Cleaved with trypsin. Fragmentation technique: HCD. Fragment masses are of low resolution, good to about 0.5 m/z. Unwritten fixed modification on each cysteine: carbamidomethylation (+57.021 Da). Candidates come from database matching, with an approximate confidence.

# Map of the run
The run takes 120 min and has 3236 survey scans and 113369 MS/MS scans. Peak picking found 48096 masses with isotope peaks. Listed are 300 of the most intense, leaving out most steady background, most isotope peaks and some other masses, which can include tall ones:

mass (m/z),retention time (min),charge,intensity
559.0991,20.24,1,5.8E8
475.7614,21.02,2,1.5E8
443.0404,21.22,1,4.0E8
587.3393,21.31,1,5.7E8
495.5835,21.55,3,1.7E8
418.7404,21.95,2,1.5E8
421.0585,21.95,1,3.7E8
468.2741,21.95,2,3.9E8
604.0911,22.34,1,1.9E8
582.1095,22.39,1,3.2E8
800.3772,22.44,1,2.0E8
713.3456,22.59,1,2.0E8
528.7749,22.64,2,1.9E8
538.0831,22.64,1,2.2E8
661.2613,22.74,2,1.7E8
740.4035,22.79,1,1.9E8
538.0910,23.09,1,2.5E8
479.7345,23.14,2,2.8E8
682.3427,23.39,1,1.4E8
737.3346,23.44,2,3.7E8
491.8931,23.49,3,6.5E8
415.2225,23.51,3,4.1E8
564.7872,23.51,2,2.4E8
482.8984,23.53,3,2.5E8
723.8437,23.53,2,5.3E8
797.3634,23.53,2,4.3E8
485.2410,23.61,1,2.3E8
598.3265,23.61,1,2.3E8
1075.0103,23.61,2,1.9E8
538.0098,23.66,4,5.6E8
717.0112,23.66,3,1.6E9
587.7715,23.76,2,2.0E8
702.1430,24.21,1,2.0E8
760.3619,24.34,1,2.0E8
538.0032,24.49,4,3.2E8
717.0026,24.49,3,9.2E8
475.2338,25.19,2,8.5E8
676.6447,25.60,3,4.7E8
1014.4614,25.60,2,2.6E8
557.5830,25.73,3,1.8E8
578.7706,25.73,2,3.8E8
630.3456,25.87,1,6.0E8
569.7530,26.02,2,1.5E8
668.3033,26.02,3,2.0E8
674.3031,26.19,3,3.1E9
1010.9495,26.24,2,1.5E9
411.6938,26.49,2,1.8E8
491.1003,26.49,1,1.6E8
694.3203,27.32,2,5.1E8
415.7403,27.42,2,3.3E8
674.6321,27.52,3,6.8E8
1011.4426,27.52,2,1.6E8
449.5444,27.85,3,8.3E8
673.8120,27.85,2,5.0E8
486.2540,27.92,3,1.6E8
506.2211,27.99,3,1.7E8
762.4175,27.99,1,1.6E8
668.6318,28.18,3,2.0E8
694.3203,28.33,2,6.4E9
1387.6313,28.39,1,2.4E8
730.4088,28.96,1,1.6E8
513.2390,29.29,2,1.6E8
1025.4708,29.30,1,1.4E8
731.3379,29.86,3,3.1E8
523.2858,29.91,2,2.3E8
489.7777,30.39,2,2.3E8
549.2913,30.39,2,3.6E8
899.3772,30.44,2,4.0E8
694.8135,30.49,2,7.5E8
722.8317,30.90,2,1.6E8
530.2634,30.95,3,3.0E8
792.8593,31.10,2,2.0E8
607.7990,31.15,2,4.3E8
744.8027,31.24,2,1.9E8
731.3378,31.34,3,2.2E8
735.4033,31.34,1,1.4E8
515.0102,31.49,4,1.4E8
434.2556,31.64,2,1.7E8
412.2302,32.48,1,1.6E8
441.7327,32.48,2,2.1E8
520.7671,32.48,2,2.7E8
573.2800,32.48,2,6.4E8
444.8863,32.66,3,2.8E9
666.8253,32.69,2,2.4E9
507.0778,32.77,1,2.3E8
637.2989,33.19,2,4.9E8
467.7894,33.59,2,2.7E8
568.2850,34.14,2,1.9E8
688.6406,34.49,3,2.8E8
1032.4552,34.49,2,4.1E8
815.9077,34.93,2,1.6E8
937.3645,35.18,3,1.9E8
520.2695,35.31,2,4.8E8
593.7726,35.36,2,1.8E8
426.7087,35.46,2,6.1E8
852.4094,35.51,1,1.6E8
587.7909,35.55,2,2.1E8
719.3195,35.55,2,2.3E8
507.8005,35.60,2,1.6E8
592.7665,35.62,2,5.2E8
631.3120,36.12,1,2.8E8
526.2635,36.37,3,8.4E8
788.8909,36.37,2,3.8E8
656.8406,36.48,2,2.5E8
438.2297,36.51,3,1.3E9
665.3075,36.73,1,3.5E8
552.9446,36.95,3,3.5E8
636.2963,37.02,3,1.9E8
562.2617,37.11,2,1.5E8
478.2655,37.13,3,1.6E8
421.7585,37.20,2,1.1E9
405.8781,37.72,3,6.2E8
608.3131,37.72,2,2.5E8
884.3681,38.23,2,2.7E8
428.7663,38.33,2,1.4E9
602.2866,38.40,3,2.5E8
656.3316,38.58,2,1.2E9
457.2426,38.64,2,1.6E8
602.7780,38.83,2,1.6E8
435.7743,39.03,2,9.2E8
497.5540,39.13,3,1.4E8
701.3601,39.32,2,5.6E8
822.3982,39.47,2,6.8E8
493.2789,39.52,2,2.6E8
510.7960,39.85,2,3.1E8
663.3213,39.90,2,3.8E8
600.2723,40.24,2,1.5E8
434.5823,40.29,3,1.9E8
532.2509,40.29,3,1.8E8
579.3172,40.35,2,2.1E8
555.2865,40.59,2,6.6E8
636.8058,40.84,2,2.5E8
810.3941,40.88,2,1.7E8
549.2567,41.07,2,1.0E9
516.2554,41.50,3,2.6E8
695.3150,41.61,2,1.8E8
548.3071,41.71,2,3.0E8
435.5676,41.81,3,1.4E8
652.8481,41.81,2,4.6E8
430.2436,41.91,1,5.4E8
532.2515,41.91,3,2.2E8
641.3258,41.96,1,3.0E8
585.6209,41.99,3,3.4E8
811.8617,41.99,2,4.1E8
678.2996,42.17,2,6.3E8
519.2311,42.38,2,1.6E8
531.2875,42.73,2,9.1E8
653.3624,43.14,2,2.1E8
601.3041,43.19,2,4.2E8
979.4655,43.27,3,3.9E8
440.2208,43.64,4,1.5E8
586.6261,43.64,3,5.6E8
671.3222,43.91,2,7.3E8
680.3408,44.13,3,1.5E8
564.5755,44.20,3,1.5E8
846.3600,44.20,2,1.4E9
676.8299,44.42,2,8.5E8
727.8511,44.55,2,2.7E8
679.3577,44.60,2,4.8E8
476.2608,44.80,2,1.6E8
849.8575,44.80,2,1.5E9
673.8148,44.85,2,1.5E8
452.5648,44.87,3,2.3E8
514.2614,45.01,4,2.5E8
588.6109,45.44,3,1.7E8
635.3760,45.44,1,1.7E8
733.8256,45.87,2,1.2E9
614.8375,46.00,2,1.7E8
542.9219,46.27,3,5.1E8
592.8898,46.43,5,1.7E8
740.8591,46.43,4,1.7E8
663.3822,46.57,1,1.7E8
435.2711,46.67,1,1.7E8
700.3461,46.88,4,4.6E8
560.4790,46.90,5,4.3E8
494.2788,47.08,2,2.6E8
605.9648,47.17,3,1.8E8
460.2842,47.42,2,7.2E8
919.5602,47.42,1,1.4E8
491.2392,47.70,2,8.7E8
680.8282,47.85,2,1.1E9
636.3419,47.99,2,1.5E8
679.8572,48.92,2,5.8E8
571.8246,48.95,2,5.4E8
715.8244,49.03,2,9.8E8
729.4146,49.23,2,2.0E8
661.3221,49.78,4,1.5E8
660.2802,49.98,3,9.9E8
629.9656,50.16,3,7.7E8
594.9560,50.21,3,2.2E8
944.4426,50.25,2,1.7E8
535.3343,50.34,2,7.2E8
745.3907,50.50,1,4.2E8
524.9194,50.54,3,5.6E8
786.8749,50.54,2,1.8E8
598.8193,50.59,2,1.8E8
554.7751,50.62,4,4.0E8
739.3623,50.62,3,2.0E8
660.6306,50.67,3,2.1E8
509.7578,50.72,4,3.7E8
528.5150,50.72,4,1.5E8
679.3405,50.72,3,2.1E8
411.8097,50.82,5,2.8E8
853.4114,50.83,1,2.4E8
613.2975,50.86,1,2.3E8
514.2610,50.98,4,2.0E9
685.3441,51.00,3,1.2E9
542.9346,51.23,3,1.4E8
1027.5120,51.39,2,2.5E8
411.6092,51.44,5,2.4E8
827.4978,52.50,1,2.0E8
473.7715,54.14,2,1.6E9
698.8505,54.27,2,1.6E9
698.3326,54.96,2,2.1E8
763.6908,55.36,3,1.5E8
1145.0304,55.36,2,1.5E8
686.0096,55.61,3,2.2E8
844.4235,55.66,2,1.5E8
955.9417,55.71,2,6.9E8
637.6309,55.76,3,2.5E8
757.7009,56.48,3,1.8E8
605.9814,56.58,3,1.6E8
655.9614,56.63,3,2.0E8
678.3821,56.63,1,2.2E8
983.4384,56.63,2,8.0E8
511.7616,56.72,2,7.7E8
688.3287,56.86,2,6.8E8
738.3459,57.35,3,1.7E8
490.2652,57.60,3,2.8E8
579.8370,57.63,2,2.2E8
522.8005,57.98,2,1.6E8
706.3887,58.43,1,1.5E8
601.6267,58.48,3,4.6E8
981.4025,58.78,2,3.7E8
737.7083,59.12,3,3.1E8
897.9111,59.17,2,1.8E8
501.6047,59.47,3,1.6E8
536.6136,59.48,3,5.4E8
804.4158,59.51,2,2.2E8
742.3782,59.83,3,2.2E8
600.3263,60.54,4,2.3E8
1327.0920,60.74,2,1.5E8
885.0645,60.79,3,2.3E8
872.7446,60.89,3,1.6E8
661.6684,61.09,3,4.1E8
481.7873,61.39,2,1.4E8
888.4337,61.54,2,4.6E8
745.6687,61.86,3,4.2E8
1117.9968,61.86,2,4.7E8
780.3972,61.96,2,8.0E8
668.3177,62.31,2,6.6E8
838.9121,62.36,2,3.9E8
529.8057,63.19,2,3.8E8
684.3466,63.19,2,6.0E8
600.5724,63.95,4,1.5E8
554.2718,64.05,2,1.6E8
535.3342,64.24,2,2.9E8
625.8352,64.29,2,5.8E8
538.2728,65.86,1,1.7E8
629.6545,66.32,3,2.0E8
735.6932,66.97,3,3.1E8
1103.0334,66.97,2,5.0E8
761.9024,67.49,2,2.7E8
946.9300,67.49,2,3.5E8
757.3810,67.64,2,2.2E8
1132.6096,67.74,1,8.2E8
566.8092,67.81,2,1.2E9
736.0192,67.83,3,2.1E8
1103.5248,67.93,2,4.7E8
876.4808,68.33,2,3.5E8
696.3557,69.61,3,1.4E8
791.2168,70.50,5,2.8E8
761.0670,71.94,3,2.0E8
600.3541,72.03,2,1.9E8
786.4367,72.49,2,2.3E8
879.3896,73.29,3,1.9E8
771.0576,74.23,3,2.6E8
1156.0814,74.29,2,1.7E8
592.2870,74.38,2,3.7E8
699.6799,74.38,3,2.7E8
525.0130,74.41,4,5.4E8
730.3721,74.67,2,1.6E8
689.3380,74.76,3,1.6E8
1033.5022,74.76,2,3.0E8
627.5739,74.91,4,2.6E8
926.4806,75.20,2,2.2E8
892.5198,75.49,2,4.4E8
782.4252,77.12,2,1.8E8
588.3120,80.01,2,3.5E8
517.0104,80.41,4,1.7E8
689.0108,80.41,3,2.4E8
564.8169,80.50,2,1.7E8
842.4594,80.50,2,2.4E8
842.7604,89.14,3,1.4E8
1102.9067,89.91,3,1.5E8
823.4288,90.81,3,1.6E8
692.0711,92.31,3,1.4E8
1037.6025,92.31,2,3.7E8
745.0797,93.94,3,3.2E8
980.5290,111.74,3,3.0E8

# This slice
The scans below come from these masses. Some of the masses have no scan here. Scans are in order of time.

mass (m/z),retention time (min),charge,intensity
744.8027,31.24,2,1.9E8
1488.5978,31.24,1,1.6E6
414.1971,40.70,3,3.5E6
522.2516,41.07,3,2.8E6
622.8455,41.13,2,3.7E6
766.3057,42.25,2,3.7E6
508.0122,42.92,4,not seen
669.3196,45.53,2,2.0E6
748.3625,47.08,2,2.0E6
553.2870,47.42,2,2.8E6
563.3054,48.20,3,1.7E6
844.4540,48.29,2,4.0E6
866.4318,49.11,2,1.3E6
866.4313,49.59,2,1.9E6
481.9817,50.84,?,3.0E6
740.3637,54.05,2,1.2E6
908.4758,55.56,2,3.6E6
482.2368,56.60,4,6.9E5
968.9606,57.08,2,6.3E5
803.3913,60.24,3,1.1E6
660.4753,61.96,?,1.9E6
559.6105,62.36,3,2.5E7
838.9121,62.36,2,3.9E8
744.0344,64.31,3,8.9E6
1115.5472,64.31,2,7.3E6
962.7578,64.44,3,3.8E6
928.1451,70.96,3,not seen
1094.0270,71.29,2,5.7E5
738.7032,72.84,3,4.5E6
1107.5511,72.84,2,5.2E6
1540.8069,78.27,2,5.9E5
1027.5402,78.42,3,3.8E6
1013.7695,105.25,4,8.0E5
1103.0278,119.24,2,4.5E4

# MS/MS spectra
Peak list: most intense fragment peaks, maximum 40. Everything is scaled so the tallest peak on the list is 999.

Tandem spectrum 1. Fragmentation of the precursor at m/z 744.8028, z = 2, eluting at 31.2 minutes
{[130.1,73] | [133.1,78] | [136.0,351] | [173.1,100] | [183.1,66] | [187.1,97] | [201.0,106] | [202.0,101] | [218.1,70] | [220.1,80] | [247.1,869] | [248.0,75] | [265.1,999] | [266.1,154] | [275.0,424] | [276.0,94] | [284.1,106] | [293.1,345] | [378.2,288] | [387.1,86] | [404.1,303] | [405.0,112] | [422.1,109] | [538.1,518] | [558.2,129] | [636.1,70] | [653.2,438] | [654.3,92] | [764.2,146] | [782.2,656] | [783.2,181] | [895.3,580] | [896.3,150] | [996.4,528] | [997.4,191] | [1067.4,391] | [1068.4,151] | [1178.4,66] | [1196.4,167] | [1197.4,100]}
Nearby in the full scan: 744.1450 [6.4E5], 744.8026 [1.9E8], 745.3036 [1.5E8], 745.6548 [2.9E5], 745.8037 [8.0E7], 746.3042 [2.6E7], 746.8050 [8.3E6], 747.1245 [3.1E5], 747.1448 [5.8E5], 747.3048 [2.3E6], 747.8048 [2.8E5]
Peak labels: 218.1 y2, 378.2 y3, 538.1 y4, 653.2 y5, 782.2 y6, 895.3 y7, 996.4 y8, 1067.4 y9, 1196.4 y10, 293.1 b2, 422.1 b3, 130.1 y1-NH3, 201.0 y2-NH3, 636.1 y5-NH3, 764.2 y6-H2O, 1178.4 y10-H2O, 275.0 b2-H2O, 404.1 b3-H2O, 265.1 a2, 136.0 Y immonium, 405.0 b3-H2O iso1, 654.3 y5 iso1, 783.2 y6 iso1, 896.3 y7 iso1, 997.4 y8 iso1, 1068.4 y9 iso1, 1197.4 y10 iso1
First choice: EYEATLEDCCAK [firm]

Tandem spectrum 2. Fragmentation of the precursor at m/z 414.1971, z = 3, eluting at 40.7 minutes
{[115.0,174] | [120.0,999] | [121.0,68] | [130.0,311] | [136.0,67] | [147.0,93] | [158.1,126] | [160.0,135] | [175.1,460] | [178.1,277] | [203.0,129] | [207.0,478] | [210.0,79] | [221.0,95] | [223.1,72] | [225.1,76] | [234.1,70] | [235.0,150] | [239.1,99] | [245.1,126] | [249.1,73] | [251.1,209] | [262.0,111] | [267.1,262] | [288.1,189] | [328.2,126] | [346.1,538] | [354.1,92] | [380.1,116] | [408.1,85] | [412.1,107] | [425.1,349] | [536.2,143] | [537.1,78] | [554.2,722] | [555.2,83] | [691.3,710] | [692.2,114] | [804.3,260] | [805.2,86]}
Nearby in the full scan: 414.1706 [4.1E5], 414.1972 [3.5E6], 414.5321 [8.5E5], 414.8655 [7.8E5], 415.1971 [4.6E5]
Peak labels: 175.1 y1, 425.1 y3, 554.2 y4, 691.3 y5, 346.1 y5 2+, 804.3 y6, 203.0 b2, 158.1 y1-NH3, 245.1 y2-NH3, 536.2 y4-H2O, 262.0 y2 or a3, 120.0 F immonium, 136.0 Y immonium, 692.2 y5 iso1, 805.2 y6 iso1
First choice: MASFLHEYSR [firm]

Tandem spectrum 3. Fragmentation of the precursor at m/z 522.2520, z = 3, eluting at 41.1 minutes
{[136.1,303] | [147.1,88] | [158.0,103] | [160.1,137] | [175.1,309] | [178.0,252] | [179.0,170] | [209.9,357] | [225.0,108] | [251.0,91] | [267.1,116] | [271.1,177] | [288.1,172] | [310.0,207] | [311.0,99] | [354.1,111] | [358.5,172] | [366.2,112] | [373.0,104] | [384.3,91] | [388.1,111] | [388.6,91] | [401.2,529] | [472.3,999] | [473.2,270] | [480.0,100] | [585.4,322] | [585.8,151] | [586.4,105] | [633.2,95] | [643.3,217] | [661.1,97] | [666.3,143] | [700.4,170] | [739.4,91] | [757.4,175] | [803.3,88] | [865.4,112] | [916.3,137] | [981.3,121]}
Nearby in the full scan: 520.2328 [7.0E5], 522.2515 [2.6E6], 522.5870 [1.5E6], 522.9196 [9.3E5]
Peak labels: 175.1 y1, 401.2 y3, 472.3 y4, 585.4 y5, 700.4 y6, 757.4 y7, 251.0 b2, 388.1 b3, 865.4 b8, 271.1 y2-NH3, 739.4 y7-H2O, 643.3 b6-H2O, 288.1 y2 or b5 2+, 136.1 Y immonium, 473.2 y4 iso1
First choice: YSHEGSM(ox)GDIALLR [firm]

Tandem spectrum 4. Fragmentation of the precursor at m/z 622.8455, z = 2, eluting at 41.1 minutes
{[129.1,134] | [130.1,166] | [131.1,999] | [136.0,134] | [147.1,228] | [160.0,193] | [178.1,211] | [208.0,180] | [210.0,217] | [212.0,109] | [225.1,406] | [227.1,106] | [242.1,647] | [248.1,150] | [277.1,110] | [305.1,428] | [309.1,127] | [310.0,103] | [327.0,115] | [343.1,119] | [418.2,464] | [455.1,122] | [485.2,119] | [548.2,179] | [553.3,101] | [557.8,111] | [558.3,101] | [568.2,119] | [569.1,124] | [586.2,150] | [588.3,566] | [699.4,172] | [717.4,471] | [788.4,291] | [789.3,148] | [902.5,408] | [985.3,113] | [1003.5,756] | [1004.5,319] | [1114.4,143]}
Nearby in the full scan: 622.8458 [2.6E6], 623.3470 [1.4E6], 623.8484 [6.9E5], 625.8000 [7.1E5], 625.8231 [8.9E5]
Peak labels: 147.1 y1, 248.1 y2, 305.1 y3, 418.2 y4, 588.3 y6, 717.4 y7, 788.4 y8, 902.5 y9, 1003.5 y10, 242.1 b2, 343.1 b3, 129.1 y1-H2O, 130.1 y1-NH3, 699.4 y7-H2O, 225.1 b2-NH3, 789.3 y8 iso1, 1004.5 y10 iso1
First choice: LQTNAEGLIGTK [firm]

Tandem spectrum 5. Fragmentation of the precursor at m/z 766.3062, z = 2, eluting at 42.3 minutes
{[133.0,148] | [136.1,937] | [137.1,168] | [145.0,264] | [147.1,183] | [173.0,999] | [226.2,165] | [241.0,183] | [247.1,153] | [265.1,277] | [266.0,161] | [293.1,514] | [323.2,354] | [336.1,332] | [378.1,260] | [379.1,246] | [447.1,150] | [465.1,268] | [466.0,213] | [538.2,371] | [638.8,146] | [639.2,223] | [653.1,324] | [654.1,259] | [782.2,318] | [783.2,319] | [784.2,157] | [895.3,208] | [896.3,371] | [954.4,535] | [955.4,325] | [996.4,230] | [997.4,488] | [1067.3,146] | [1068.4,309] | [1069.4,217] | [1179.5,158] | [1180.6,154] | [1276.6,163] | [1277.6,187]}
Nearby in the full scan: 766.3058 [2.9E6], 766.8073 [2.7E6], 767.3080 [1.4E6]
Against scan 1, the neutral mass is about 43.01 Da heavier. The peaks in common include that scan's y3, y4, y5, y6, y7, y8 and y9. Shifted by that mass: scan 1's b2 to 336.1, b3 to 465.1.
Peak labels: 147.1 y1, 378.1 y3, 538.2 y4, 653.1 y5, 782.2 y6, 895.3 y7, 996.4 y8, 1067.3 y9, 173.0 b1, 336.1 b2, 465.1 b3, 1179.5 y10-NH3, 447.1 b3-H2O, 145.0 a1, 136.1 Y immonium
First choice: (carb)-EYEATLEDCCAK [good]

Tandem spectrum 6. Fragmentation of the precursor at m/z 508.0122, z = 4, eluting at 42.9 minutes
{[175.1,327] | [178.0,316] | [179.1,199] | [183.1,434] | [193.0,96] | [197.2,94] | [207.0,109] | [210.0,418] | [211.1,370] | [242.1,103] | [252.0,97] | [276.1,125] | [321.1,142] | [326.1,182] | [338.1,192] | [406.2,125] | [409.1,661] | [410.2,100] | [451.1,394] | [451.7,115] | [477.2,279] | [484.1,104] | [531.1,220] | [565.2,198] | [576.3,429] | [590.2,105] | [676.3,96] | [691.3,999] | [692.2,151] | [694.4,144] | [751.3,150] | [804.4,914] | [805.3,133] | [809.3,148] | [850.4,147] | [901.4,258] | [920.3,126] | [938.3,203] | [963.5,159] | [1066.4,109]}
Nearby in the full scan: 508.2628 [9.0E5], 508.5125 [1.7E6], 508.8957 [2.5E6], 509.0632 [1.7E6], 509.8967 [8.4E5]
Peak labels: 175.1 y1, 338.1 y2, 409.1 y3, 565.2 y5, 809.3 y7, 938.3 y8, 1066.4 y9, 590.2 y10 2+, 242.1 b2, 531.1 b5, 751.3 b7, 850.4 b8, 963.5 b9, 321.1 y2-NH3, 920.3 y8-H2O, 676.3 b6-H2O or y6-H2O, 694.4 y6 or b6, 410.2 y3 iso1
First choice: KLSSDYGVLKEDEGVAYR [firm]

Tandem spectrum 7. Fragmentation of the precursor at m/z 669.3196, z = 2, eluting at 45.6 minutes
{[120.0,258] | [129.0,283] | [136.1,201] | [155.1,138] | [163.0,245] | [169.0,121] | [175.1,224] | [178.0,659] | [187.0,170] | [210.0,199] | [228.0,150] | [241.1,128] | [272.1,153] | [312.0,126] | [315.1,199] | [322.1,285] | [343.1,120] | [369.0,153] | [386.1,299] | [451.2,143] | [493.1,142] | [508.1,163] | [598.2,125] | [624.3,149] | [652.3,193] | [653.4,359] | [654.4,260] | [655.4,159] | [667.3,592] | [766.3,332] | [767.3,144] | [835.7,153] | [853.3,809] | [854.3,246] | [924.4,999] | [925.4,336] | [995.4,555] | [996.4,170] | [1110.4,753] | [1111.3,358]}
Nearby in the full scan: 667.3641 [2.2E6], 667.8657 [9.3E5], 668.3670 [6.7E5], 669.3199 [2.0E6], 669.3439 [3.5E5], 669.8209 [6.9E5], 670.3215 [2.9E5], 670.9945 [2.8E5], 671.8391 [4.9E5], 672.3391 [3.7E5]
Peak labels: 175.1 y1, 322.1 y2, 451.2 y3, 667.3 y5, 766.3 y6, 853.3 y7, 924.4 y8, 995.4 y9, 1110.4 y10, 129.0 b2, 228.0 b3, 343.1 b4, 210.0 b3-H2O, 653.4 b8-H2O, 315.1 a4, 386.1 a5, 120.0 F immonium, 767.3 y6 iso1, 854.3 y7 iso1, 925.4 y8 iso1, 996.4 y9 iso1, 1111.3 y10 iso1
First choice: AGVDAASVSEEFR [firm]

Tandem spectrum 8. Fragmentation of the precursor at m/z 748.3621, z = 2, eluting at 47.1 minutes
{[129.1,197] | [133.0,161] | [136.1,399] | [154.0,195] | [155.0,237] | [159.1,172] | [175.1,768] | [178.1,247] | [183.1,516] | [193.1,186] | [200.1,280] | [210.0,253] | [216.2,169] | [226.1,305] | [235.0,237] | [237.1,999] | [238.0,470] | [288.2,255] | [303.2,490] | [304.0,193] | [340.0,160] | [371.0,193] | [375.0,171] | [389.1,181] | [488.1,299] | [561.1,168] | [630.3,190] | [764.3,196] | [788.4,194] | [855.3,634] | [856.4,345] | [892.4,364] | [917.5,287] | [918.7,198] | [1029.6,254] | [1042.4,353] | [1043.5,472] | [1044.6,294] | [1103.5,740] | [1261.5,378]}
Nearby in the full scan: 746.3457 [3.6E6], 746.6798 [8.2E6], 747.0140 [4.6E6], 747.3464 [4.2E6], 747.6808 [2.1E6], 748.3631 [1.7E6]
Peak labels: 175.1 y1, 288.2 y2, 389.1 y3, 488.1 y4, 788.4 y7, 917.5 y8, 1103.5 y9, 1261.5 y11, 235.0 b2, 375.0 b4-H2O, 561.1 b5-H2O, 159.1 W immonium, 918.7 y8 iso1
First choice: SM(ox)SAWEAQTVTLR [firm]

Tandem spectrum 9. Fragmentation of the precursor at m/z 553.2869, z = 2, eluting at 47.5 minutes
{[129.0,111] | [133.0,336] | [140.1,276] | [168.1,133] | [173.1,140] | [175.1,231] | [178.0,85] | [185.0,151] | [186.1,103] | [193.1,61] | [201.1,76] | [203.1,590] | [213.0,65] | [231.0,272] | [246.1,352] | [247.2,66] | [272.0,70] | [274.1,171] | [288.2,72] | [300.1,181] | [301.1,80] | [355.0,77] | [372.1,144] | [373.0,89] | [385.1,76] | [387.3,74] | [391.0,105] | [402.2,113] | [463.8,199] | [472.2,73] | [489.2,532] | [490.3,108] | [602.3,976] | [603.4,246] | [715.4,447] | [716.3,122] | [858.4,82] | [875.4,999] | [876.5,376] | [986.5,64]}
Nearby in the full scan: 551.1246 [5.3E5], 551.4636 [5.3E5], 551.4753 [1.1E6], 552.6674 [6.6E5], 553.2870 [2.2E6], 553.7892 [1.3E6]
Peak labels: 175.1 y1, 288.2 y2, 402.2 y3, 489.2 y4, 602.3 y5, 715.4 y6, 875.4 y7, 231.0 b2, 391.0 b3, 385.1 y3-NH3, 472.2 y4-NH3, 858.4 y7-NH3, 986.5 y8-H2O, 213.0 b2-H2O, 203.1 a2, 490.3 y4 iso1, 603.4 y5 iso1, 716.3 y6 iso1, 876.5 y7 iso1
First choice: TECLLSNLR [firm]

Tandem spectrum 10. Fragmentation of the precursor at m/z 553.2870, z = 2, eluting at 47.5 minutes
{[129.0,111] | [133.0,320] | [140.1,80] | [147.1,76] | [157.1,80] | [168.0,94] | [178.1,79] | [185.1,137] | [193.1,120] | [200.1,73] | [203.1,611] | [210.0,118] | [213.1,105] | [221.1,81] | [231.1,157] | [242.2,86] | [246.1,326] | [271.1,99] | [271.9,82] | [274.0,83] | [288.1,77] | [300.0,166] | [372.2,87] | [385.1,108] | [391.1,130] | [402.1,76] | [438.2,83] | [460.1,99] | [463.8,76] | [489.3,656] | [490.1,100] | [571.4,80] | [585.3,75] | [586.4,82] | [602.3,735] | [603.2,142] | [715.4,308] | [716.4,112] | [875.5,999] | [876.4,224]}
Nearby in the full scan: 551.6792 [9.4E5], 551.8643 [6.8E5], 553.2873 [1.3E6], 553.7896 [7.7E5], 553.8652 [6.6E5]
The same precursor as scan 9 and at about the same time. The peaks in common include that scan's b2, b3, y2, y3, y4, y5, y6 and y7.
Peak labels: 288.1 y2, 402.1 y3, 489.3 y4, 602.3 y5, 715.4 y6, 875.5 y7, 438.2 y7 2+, 231.1 b2, 391.1 b3, 157.1 y1-H2O, 271.1 y2-NH3, 385.1 y3-NH3, 585.3 y5-NH3, 213.1 b2-H2O, 203.1 a2, 490.1 y4 iso1, 603.2 y5 iso1, 716.4 y6 iso1, 876.4 y7 iso1
First choice: TECLLSNLR [firm]

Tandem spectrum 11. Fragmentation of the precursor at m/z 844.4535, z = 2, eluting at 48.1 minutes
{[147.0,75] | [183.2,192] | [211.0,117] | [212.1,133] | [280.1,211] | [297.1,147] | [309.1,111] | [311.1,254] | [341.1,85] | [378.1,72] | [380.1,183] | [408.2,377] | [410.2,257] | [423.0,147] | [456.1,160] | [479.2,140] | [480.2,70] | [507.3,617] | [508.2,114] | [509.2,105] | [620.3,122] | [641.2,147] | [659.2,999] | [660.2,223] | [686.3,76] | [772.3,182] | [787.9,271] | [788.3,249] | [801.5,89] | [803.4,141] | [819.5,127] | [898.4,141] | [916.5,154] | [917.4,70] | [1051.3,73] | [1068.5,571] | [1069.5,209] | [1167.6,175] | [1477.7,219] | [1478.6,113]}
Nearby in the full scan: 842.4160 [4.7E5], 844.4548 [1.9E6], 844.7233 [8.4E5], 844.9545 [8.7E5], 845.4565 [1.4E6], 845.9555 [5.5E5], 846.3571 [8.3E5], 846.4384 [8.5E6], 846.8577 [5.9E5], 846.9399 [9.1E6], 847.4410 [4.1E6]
Peak labels: 147.0 y1, 659.2 y7, 772.3 y8, 1068.5 y11, 1167.6 y12, 1477.7 y15, 787.9 y16 2+, 211.0 b2, 620.3 b6, 788.3 b8, 916.5 b9, 641.2 y7-H2O, 1051.3 y11-NH3, 898.4 b9-H2O, 183.2 a2, 280.1 a3, 660.2 y7 iso1, 917.4 b9 iso1, 1069.5 y11 iso1, 1478.6 y15 iso1
First choice: IPPNVVPAKIPEGGDGQ [firm]

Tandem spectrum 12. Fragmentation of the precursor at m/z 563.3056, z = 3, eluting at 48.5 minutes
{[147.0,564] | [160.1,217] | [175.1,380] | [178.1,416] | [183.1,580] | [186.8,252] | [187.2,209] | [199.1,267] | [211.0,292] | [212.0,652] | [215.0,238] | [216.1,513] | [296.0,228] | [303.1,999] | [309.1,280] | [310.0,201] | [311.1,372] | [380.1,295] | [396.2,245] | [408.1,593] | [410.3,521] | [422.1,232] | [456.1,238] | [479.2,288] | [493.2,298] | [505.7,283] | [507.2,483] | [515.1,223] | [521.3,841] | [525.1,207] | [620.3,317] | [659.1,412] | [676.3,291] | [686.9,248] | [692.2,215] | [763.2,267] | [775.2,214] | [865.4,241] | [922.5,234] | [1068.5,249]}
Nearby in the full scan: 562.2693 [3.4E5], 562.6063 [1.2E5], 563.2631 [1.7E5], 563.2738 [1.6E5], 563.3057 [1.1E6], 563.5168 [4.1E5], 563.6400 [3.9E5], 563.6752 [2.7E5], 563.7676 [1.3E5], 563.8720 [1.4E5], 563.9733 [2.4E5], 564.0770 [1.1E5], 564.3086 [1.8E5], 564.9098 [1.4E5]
The same neutral mass as scan 11, at another charge and at about the same time. Recurring here: scan 11's b2, b6, y1, y7 and y11.
Peak labels: 147.0 y1, 659.1 y7, 1068.5 y11, 211.0 b2, 422.1 b4, 521.3 b5, 620.3 b6, 515.1 b10 2+, 676.3 b14-H2O 2+, 183.1 a2, 493.2 a5
First choice: IPPNVVPAKIPEGGDGQ [good]

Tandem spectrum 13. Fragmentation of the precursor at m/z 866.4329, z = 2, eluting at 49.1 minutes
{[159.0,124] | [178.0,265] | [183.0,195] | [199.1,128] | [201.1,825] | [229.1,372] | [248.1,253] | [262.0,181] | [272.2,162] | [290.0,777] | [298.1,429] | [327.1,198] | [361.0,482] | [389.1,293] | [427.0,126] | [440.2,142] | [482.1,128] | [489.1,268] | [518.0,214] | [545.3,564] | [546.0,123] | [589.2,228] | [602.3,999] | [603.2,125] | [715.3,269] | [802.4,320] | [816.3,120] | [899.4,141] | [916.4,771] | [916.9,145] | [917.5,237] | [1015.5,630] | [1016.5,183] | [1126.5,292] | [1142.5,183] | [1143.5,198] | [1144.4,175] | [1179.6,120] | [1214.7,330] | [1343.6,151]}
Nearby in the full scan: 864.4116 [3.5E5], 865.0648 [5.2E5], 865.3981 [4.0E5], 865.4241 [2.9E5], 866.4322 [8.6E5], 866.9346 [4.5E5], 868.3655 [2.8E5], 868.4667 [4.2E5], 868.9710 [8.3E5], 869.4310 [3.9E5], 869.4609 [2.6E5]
Peak labels: 248.1 y2, 545.3 y5, 602.3 y6, 715.3 y7, 802.4 y8, 916.4 y9, 1015.5 y10, 1143.5 y11, 1214.7 y12, 1343.6 y13, 229.1 b2, 389.1 b3, 518.0 b4, 589.2 b5, 816.3 b7, 899.4 y9-NH3, 1126.5 y11-NH3, 201.1 a2, 603.2 y6 iso1, 1016.5 y10 iso1, 1144.4 y11 iso1
First choice: DICEAQVNSLGPSITK [firm]

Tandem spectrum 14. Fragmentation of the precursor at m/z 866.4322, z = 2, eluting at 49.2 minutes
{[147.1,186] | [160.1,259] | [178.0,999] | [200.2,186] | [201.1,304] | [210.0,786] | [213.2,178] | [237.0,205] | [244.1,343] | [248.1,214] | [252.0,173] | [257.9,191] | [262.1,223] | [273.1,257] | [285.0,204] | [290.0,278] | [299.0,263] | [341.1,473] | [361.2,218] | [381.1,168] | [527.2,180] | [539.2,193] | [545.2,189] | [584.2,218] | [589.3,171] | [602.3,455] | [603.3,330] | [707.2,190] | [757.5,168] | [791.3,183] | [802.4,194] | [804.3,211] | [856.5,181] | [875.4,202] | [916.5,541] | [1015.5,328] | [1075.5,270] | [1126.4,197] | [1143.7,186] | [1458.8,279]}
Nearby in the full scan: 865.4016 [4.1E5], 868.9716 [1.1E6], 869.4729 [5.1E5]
The same precursor as scan 13 and at about the same time. Recurring here: scan 13's b5, y2, y5, y6, y8, y9, y10 and y11.
Peak labels: 147.1 y1, 248.1 y2, 361.2 y3, 545.2 y5, 602.3 y6, 802.4 y8, 916.5 y9, 1015.5 y10, 1143.7 y11, 589.3 b5, 527.2 y5-H2O, 584.2 y6-H2O, 201.1 a2
First choice: DICEAQVNSLGPSITK [firm]

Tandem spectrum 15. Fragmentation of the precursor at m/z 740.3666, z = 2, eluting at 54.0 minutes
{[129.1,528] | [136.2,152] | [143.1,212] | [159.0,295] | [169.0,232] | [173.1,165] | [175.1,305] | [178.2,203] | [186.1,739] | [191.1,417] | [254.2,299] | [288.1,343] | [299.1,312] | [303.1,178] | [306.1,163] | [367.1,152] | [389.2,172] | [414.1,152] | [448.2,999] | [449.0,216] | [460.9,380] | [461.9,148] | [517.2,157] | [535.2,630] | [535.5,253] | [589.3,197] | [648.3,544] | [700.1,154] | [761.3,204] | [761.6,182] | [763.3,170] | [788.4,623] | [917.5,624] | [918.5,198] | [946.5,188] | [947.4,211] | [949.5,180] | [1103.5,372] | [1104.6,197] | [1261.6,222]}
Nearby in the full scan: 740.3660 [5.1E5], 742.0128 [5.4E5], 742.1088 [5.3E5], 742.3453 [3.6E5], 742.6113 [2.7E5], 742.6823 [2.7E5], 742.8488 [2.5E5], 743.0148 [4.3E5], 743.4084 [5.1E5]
Against scan 8, the neutral mass is about 15.99 Da lighter. The peaks in common include scan 8's y1, y2, y3, y7, y8, y9 and y11.
Peak labels: 175.1 y1, 288.1 y2, 389.2 y3, 589.3 y5, 788.4 y7, 917.5 y8, 1103.5 y9, 1261.6 y11, 306.1 b3, 763.3 b7, 191.1 a2, 535.2 a5, 159.0 W immonium, 918.5 y8 iso1, 1104.6 y9 iso1
First choice: SMSAWEAQTVTLR [firm]

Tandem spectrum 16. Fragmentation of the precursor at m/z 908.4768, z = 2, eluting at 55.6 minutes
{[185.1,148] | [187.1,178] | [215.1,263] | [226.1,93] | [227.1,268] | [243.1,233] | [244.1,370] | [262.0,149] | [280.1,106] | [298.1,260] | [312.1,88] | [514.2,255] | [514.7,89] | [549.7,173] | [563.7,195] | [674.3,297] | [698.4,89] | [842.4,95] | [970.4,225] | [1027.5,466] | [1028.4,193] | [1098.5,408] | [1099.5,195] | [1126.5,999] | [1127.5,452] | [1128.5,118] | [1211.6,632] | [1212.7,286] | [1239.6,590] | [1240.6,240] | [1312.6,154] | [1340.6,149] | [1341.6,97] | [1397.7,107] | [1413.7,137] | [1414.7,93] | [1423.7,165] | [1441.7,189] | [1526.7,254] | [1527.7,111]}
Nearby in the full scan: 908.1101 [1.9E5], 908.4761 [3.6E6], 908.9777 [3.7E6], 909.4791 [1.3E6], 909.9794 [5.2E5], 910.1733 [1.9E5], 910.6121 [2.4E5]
Peak labels: 262.0 y2, 674.3 b6, 842.4 b8, 970.4 b9, 1027.5 b10, 514.2 b10 2+, 1126.5 b11, 1239.6 b12, 1340.6 b13, 1441.7 b14, 244.1 y2-H2O, 312.1 b3-H2O, 1423.7 b14-H2O, 1098.5 a11, 1211.6 a12, 1028.4 b10 iso1, 1127.5 b11 iso1, 1240.6 b12 iso1, 1341.6 b13 iso1
First choice: DTLTSRPAQGVITTLEN [firm]

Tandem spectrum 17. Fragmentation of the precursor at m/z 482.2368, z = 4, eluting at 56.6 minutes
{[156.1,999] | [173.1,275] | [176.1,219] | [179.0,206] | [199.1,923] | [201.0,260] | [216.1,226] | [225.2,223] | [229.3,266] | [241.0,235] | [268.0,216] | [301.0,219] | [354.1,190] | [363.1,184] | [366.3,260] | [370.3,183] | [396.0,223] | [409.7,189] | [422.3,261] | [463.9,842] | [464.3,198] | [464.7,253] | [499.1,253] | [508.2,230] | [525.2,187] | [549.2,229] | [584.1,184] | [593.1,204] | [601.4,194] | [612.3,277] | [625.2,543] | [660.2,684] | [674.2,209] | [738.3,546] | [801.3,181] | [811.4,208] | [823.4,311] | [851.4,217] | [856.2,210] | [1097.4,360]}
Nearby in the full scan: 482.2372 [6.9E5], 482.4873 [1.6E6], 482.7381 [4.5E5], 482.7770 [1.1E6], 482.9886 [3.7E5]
Peak labels: 156.1 y1, 499.1 y4, 612.3 y5, 1097.4 y9, 549.2 y9 2+, 593.1 y10 2+, 201.0 b2, 173.1 a2, 301.0 a3, 801.3 a7
First choice: LSQEFHSLEDKLDLDH [good]

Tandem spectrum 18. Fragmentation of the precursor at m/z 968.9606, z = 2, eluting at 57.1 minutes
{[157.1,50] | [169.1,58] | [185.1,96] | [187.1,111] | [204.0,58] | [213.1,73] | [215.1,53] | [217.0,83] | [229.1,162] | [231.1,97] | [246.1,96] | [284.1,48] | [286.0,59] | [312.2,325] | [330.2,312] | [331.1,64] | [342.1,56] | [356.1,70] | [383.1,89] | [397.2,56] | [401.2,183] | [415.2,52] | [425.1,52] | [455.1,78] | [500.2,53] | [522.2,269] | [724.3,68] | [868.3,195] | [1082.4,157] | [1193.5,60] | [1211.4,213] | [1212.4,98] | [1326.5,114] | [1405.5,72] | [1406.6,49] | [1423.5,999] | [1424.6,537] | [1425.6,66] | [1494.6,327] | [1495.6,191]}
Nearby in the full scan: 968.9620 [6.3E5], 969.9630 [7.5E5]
Peak labels: 246.1 y2, 522.2 y4, 724.3 y6, 868.3 y8, 1082.4 y10, 1211.4 y11, 1326.5 y12, 1423.5 y13, 1494.6 y14, 229.1 b2, 330.2 b3, 157.1 y1-H2O, 1193.5 y11-H2O, 1405.5 y13-H2O, 312.2 b3-H2O, 425.1 b4-H2O, 415.2 a4, 1212.4 y11 iso1, 1424.6 y13 iso1, 1495.6 y14 iso1
First choice: IDTIAPDEITGSSDFEAR [firm]

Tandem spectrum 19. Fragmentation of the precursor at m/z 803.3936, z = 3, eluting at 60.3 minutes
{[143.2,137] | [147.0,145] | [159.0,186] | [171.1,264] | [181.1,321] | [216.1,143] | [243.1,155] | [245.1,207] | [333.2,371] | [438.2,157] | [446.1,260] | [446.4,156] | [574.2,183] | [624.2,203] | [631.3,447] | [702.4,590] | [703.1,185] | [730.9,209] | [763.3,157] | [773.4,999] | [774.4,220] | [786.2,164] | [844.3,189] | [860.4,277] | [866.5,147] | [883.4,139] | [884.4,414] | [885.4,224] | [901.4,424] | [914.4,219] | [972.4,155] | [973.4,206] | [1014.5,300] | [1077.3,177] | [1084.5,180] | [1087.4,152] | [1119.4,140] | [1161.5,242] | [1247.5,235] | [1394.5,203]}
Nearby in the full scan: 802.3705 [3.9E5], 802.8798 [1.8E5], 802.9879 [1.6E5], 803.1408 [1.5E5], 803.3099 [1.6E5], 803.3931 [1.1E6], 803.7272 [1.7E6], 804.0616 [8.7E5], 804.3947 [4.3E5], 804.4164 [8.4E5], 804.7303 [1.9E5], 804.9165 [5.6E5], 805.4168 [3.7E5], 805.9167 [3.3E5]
Peak labels: 147.0 y1, 333.2 y3, 446.4 y4, 574.2 y5, 631.3 y6, 702.4 y7, 773.4 y8, 901.4 y9, 1014.5 y10, 1161.5 y11, 171.1 b2, 844.3 b8, 972.4 b9, 1247.5 b11, 624.2 b11 2+, 1394.5 b12, 883.4 y9-H2O, 884.4 y9-NH3, 973.4 b18-NH3 2+ or b18-H2O 2+, 1119.4 b10 or y20 2+, 774.4 y8 iso1, 885.4 y9-NH3 iso1
First choice: VAYSNDGHQFQFIQAAGQLGEK [firm]

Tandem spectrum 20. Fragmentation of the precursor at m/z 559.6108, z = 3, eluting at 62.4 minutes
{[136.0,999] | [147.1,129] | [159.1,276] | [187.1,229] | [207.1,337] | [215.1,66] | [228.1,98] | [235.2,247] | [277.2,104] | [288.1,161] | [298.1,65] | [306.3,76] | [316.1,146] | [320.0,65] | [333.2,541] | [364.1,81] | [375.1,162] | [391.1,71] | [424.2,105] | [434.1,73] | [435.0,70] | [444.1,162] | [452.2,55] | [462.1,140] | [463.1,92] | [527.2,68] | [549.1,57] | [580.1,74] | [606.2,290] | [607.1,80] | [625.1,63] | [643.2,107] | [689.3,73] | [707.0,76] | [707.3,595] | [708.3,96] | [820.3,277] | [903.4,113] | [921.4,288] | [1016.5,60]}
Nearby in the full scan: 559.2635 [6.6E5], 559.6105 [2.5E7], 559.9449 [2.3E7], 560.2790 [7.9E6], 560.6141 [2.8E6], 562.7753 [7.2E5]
Peak labels: 147.1 y1, 333.2 y2, 462.1 y3, 549.1 y4, 606.2 y5, 707.3 y6, 820.3 y7, 921.4 y8, 235.2 b2, 306.3 b3, 643.2 b6, 316.1 y2-NH3, 444.1 y3-H2O, 689.3 y6-H2O, 903.4 y8-H2O, 1016.5 y9-H2O, 288.1 b3-H2O, 375.1 b4-H2O, 625.1 b6-H2O, 527.2 b10-H2O 2+, 207.1 a2, 136.0 Y immonium, 159.1 W immonium, 607.1 y5 iso1, 708.3 y6 iso1
First choice: YAASSYLTLTGSEWK [firm]

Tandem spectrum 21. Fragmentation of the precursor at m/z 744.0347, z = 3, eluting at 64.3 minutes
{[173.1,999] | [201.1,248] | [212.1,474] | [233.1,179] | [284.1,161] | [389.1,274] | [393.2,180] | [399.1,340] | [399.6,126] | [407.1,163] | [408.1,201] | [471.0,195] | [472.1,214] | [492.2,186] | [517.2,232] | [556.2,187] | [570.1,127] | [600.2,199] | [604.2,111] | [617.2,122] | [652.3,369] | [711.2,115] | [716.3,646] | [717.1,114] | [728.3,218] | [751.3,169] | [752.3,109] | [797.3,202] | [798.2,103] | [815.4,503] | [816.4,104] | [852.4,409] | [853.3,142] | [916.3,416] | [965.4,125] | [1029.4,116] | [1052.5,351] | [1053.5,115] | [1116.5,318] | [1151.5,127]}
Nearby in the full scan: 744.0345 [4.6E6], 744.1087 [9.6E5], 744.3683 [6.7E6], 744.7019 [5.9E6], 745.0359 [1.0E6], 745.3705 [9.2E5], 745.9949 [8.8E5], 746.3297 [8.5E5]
Peak labels: 393.2 y3, 556.2 y4, 716.3 y5, 815.4 y6, 408.1 y6 2+, 916.3 y7, 1029.4 y8, 1116.5 y9, 652.3 y11 2+, 201.1 b2, 797.3 y6-H2O, 852.4 y14-H2O 2+, 492.2 b5-NH3, 173.1 a2, 717.1 y5 iso1, 798.2 y6-H2O iso1, 816.4 y6 iso1
First choice: SLPNPYQQSVSLTVCYM(ox)VK [firm]

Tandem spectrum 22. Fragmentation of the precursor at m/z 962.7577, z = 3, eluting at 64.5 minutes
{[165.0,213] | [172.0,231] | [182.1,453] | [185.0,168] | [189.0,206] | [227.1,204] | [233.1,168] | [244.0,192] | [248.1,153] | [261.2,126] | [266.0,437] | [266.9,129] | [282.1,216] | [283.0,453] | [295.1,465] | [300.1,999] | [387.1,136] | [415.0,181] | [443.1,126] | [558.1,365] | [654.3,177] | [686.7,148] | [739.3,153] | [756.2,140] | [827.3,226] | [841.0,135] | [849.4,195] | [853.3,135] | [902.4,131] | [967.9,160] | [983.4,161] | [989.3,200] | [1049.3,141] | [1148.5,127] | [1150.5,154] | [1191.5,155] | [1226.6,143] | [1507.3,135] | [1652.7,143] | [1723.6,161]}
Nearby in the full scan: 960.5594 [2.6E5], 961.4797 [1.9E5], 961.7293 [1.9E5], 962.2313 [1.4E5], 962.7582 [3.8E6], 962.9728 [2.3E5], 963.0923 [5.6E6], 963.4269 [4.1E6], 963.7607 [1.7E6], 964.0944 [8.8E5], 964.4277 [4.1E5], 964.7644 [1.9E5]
Peak labels: 182.1 y1, 295.1 y2, 172.0 b2, 300.1 b3, 1148.5 b10, 1723.6 b16, 165.0 y1-NH3, 282.1 b3-H2O, 283.0 b3-NH3, 853.3 b16-H2O 2+, 967.9 b18-NH3 2+ or b18-H2O 2+
First choice: NGQPESEDKYGTTTSQLDADGSYFLY [tentative]

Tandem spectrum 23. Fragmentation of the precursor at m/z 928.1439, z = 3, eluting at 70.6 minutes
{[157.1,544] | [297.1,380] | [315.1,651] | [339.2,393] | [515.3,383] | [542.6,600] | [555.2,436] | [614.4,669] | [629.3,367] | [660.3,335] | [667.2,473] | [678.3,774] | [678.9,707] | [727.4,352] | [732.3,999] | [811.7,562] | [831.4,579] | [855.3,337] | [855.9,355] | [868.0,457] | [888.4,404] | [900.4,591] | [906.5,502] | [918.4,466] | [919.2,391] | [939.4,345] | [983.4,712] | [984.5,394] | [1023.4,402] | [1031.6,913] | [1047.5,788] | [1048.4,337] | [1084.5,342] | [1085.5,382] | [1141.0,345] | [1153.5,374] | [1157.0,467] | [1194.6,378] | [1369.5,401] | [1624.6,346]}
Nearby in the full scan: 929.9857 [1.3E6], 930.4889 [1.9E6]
Peak labels: 678.3 y6, 1047.5 y9, 732.3 b7, 831.4 b8, 918.4 b9, 1031.6 b10, 1194.6 b11, 811.7 b15 2+, 157.1 y1-H2O, 1048.4 y9 iso1
First choice: KGSQAFLVSIYNEQGIQQIGLEM(ox)GR [good]

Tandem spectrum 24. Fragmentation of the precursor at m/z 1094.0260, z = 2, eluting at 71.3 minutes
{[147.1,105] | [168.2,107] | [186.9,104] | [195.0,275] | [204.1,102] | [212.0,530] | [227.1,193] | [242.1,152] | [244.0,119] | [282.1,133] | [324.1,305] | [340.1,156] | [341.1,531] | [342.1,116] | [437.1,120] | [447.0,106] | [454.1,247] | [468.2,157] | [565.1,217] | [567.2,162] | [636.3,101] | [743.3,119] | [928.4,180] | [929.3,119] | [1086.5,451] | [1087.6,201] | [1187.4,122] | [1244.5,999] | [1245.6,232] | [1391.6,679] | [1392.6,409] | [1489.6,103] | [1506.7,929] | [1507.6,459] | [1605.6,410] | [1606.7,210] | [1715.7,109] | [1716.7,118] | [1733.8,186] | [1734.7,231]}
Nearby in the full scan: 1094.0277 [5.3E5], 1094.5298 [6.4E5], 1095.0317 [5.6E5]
Peak labels: 743.3 y7, 928.4 y9, 1086.5 y11, 1187.4 y12, 1244.5 y13, 1391.6 y14, 1506.7 y15, 1605.6 y16, 1733.8 y17, 212.0 b2, 341.1 b3, 454.1 b4, 1489.6 y15-NH3, 195.0 b2-NH3, 324.1 b3-NH3, 437.1 b4-NH3, 565.1 b5-NH3, 929.3 y9 iso1, 1087.6 y11 iso1, 1245.6 y13 iso1, 1392.6 y14 iso1, 1507.6 y15 iso1, 1606.7 y16 iso1, 1734.7 y17 iso1
First choice: NPELQVDFGTGTGQGGN(-nh3)IPFR [fair]

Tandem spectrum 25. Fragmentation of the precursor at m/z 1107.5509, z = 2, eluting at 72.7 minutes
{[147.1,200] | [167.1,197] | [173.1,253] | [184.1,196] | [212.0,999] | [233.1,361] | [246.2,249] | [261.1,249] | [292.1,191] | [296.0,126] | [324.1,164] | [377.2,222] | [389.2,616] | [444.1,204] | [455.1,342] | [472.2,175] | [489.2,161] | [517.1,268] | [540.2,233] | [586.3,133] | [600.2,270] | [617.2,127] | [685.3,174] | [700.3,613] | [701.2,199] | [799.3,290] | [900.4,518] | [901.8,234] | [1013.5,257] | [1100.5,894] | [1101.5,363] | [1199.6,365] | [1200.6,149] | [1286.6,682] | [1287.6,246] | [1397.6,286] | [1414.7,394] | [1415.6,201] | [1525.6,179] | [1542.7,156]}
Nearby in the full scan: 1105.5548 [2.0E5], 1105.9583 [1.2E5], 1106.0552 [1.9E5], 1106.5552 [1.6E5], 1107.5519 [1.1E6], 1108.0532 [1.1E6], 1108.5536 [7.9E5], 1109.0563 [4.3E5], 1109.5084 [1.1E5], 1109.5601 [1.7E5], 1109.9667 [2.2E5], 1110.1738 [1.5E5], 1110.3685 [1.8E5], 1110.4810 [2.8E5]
Relative to scan 21, this peptide measures about 16.00 Da lighter. Moved by the same mass: that scan's y3 to 377.2, y4 to 540.2, y5 to 700.3, y6 to 799.3, y7 to 900.4.
Peak labels: 147.1 y1, 246.2 y2, 377.2 y3, 540.2 y4, 700.3 y5, 799.3 y6, 900.4 y7, 1013.5 y8, 1100.5 y9, 1199.6 y10, 600.2 y10 2+, 1286.6 y11, 1414.7 y12, 1542.7 y13, 901.8 y15 2+, 1525.6 y13-NH3, 184.1 b2-NH3, 173.1 a2, 1397.6 b13-H2O or y12-NH3, 701.2 y5 iso1, 1101.5 y9 iso1, 1200.6 y10 iso1, 1287.6 y11 iso1
First choice: SLPNPYQQSVSLTVCYMVK [firm]

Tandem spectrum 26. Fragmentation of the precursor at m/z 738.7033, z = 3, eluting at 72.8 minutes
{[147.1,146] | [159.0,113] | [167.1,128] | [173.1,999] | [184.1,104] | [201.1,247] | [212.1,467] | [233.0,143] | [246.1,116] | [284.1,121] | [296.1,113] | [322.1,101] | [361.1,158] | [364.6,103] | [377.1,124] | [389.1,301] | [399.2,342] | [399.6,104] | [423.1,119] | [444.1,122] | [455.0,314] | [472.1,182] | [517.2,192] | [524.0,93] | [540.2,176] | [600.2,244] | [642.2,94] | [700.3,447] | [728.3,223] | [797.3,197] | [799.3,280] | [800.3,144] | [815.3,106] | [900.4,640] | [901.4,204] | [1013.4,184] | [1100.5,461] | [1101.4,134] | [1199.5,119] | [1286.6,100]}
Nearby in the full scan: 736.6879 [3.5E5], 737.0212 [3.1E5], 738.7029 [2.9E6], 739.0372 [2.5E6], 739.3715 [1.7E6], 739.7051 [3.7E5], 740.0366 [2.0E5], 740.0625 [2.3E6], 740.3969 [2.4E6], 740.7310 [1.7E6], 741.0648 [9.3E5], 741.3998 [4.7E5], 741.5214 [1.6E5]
The same neutral mass as scan 25, at another charge and at about the same time. Recurring here: that scan's y5, y6, y7, y8, y9, y10, y10 2+ and y11.
Peak labels: 147.1 y1, 246.1 y2, 377.1 y3, 540.2 y4, 700.3 y5, 799.3 y6, 900.4 y7, 1013.4 y8, 1100.5 y9, 1199.5 y10, 600.2 y10 2+, 1286.6 y11, 201.1 b2, 184.1 b2-NH3, 173.1 a2, 901.4 y7 iso1, 1101.4 y9 iso1
First choice: SLPNPYQQSVSLTVCYMVK [firm]

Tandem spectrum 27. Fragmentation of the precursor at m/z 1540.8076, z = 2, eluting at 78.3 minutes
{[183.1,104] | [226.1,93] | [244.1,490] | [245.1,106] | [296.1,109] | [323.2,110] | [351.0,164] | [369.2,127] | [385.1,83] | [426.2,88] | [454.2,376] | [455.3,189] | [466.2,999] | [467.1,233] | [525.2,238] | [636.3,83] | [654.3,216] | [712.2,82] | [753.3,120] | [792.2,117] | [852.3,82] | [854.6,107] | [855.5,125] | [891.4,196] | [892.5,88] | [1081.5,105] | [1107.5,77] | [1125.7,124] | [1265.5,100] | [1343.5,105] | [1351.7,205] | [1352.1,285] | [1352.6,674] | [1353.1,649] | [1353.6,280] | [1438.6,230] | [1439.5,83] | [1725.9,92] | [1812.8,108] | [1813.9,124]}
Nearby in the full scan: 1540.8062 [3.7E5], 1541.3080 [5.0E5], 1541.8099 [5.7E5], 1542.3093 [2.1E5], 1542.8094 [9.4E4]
Peak labels: 244.1 y2, 454.2 y4, 525.2 y5, 654.3 y6, 753.3 y7, 1125.7 y11, 1351.7 y13, 1438.6 y14, 1725.9 y17, 1812.8 y18, 1352.6 y27 2+, 226.1 y2-H2O, 636.3 y6-H2O, 1107.5 y11-H2O, 854.6 y8 or y17-H2O 2+, 1439.5 y14 iso1, 1813.9 y18 iso1
First choice: YTLPPGVDPTQVSSSLSPEGTLTVEAPLPK [good]

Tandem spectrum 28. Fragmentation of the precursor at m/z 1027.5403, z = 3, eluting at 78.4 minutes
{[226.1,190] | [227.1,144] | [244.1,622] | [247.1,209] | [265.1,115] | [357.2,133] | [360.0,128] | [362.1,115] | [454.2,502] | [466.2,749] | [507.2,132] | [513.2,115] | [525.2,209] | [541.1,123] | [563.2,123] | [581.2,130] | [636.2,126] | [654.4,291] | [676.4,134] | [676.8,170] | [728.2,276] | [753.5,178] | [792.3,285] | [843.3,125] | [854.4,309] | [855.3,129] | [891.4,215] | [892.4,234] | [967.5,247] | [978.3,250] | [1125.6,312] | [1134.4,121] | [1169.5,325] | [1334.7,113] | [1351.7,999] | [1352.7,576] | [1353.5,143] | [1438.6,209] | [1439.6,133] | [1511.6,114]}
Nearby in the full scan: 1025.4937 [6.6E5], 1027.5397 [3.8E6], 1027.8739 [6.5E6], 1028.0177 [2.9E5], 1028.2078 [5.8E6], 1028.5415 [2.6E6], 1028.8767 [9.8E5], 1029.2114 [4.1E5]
Same neutral mass as scan 27, in a different charge state and at about the same time. Recurring here: scan 27's y2, y4, y5, y6, y7, y11, y13 and y14.
Peak labels: 244.1 y2, 357.2 y3, 454.2 y4, 525.2 y5, 654.4 y6, 753.5 y7, 854.4 y8, 967.5 y9, 1125.6 y11, 563.2 y11 2+, 1351.7 y13, 676.8 y13 2+, 1438.6 y14, 265.1 b2, 728.2 b7, 843.3 b8, 1169.5 b11, 978.3 b19 2+, 226.1 y2-H2O, 507.2 y5-H2O, 1334.7 y13-NH3, 247.1 b2-H2O, 360.0 b3-H2O, 1511.6 b15-H2O, 855.3 y8 iso1, 1352.7 y13 iso1, 1439.6 y14 iso1
First choice: YTLPPGVDPTQVSSSLSPEGTLTVEAPLPK [firm]

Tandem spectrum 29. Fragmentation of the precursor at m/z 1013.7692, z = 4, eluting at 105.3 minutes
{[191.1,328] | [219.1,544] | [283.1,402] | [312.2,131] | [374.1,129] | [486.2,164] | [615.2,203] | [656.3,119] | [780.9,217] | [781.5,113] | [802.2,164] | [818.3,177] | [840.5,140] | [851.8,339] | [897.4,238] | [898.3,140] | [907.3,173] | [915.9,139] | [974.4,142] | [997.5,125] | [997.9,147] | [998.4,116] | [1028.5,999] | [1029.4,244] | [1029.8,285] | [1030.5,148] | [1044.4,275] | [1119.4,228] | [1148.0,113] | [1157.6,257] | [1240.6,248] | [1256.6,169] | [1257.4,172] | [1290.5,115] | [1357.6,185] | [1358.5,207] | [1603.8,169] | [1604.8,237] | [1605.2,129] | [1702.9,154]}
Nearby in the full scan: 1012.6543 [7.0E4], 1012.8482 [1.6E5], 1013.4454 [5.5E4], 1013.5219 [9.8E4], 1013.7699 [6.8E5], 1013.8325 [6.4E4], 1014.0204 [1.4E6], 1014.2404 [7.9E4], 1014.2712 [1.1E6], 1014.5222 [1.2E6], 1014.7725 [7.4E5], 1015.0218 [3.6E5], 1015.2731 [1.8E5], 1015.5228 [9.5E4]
Peak labels: 312.2 y2, 818.3 y6, 1028.5 y8, 1357.6 y11, 1603.8 y13, 1702.9 y14, 851.8 y14 2+, 915.9 y15 2+, 997.9 y16 2+, 1604.8 y26 2+, 219.1 b2, 1029.8 b18 2+, 191.1 a2, 1119.4 y27 3+ or y18 2+, 1029.4 y8 iso1
First choice: AFVPGQPFELQFLVLENEYQVFVNSKPICQFAHR [good]

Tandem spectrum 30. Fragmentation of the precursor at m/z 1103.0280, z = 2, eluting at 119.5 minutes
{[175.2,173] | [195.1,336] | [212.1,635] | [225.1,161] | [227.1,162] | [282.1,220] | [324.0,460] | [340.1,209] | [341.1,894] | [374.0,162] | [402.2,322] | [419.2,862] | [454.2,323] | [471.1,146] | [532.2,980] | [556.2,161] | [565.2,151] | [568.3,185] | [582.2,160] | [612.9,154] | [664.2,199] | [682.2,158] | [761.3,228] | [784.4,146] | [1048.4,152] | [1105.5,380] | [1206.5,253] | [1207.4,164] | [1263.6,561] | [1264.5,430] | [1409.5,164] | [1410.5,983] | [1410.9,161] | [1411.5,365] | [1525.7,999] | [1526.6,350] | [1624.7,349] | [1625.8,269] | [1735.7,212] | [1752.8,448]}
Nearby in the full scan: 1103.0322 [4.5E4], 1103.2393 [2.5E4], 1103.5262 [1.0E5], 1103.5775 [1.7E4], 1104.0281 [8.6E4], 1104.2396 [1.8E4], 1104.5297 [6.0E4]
Peak labels: 175.2 y1, 419.2 y3, 532.2 y4, 761.3 y7, 1409.5 y14, 212.1 b2, 341.1 b3, 454.2 b4, 582.2 b5, 402.2 y3-NH3, 195.1 b2-NH3, 324.0 b3-NH3, 565.2 b5-NH3, 664.2 b6-NH3
First choice: NPELQVDFGTGTGQGGDIPFR [good]

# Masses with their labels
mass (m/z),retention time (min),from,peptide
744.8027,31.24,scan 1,EYEATLEDCCAK
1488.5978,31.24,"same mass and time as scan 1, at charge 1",EYEATLEDCCAK
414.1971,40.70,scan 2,MASFLHEYSR
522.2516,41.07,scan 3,YSHEGSM(ox)GDIALLR
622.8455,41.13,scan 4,LQTNAEGLIGTK
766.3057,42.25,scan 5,(carb)-EYEATLEDCCAK
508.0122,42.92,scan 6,KLSSDYGVLKEDEGVAYR
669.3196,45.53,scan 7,AGVDAASVSEEFR
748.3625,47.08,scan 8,SM(ox)SAWEAQTVTLR
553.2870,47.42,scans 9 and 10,TECLLSNLR
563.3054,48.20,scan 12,IPPNVVPAKIPEGGDGQ
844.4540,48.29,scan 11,IPPNVVPAKIPEGGDGQ
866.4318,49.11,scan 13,DICEAQVNSLGPSITK
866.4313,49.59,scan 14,DICEAQVNSLGPSITK
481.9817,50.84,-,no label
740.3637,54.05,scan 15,SMSAWEAQTVTLR
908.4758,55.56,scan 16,DTLTSRPAQGVITTLEN
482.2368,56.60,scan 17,LSQEFHSLEDKLDLDH
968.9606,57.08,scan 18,IDTIAPDEITGSSDFEAR
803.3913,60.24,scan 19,VAYSNDGHQFQFIQAAGQLGEK
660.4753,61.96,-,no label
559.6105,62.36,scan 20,YAASSYLTLTGSEWK
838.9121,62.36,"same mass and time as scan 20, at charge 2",YAASSYLTLTGSEWK
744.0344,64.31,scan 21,SLPNPYQQSVSLTVCYM(ox)VK
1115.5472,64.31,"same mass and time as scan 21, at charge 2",SLPNPYQQSVSLTVCYM(ox)VK
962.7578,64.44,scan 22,NGQPESEDKYGTTTSQLDADGSYFLY (uncertain)
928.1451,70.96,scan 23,KGSQAFLVSIYNEQGIQQIGLEM(ox)GR
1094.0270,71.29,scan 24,NPELQVDFGTGTGQGGN(-nh3)IPFR (uncertain)
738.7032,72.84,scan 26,SLPNPYQQSVSLTVCYMVK
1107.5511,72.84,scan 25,SLPNPYQQSVSLTVCYMVK
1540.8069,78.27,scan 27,YTLPPGVDPTQVSSSLSPEGTLTVEAPLPK
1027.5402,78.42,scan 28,YTLPPGVDPTQVSSSLSPEGTLTVEAPLPK
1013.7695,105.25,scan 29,AFVPGQPFELQFLVLENEYQVFVNSKPICQFAHR
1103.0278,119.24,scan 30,NPELQVDFGTGTGQGGDIPFR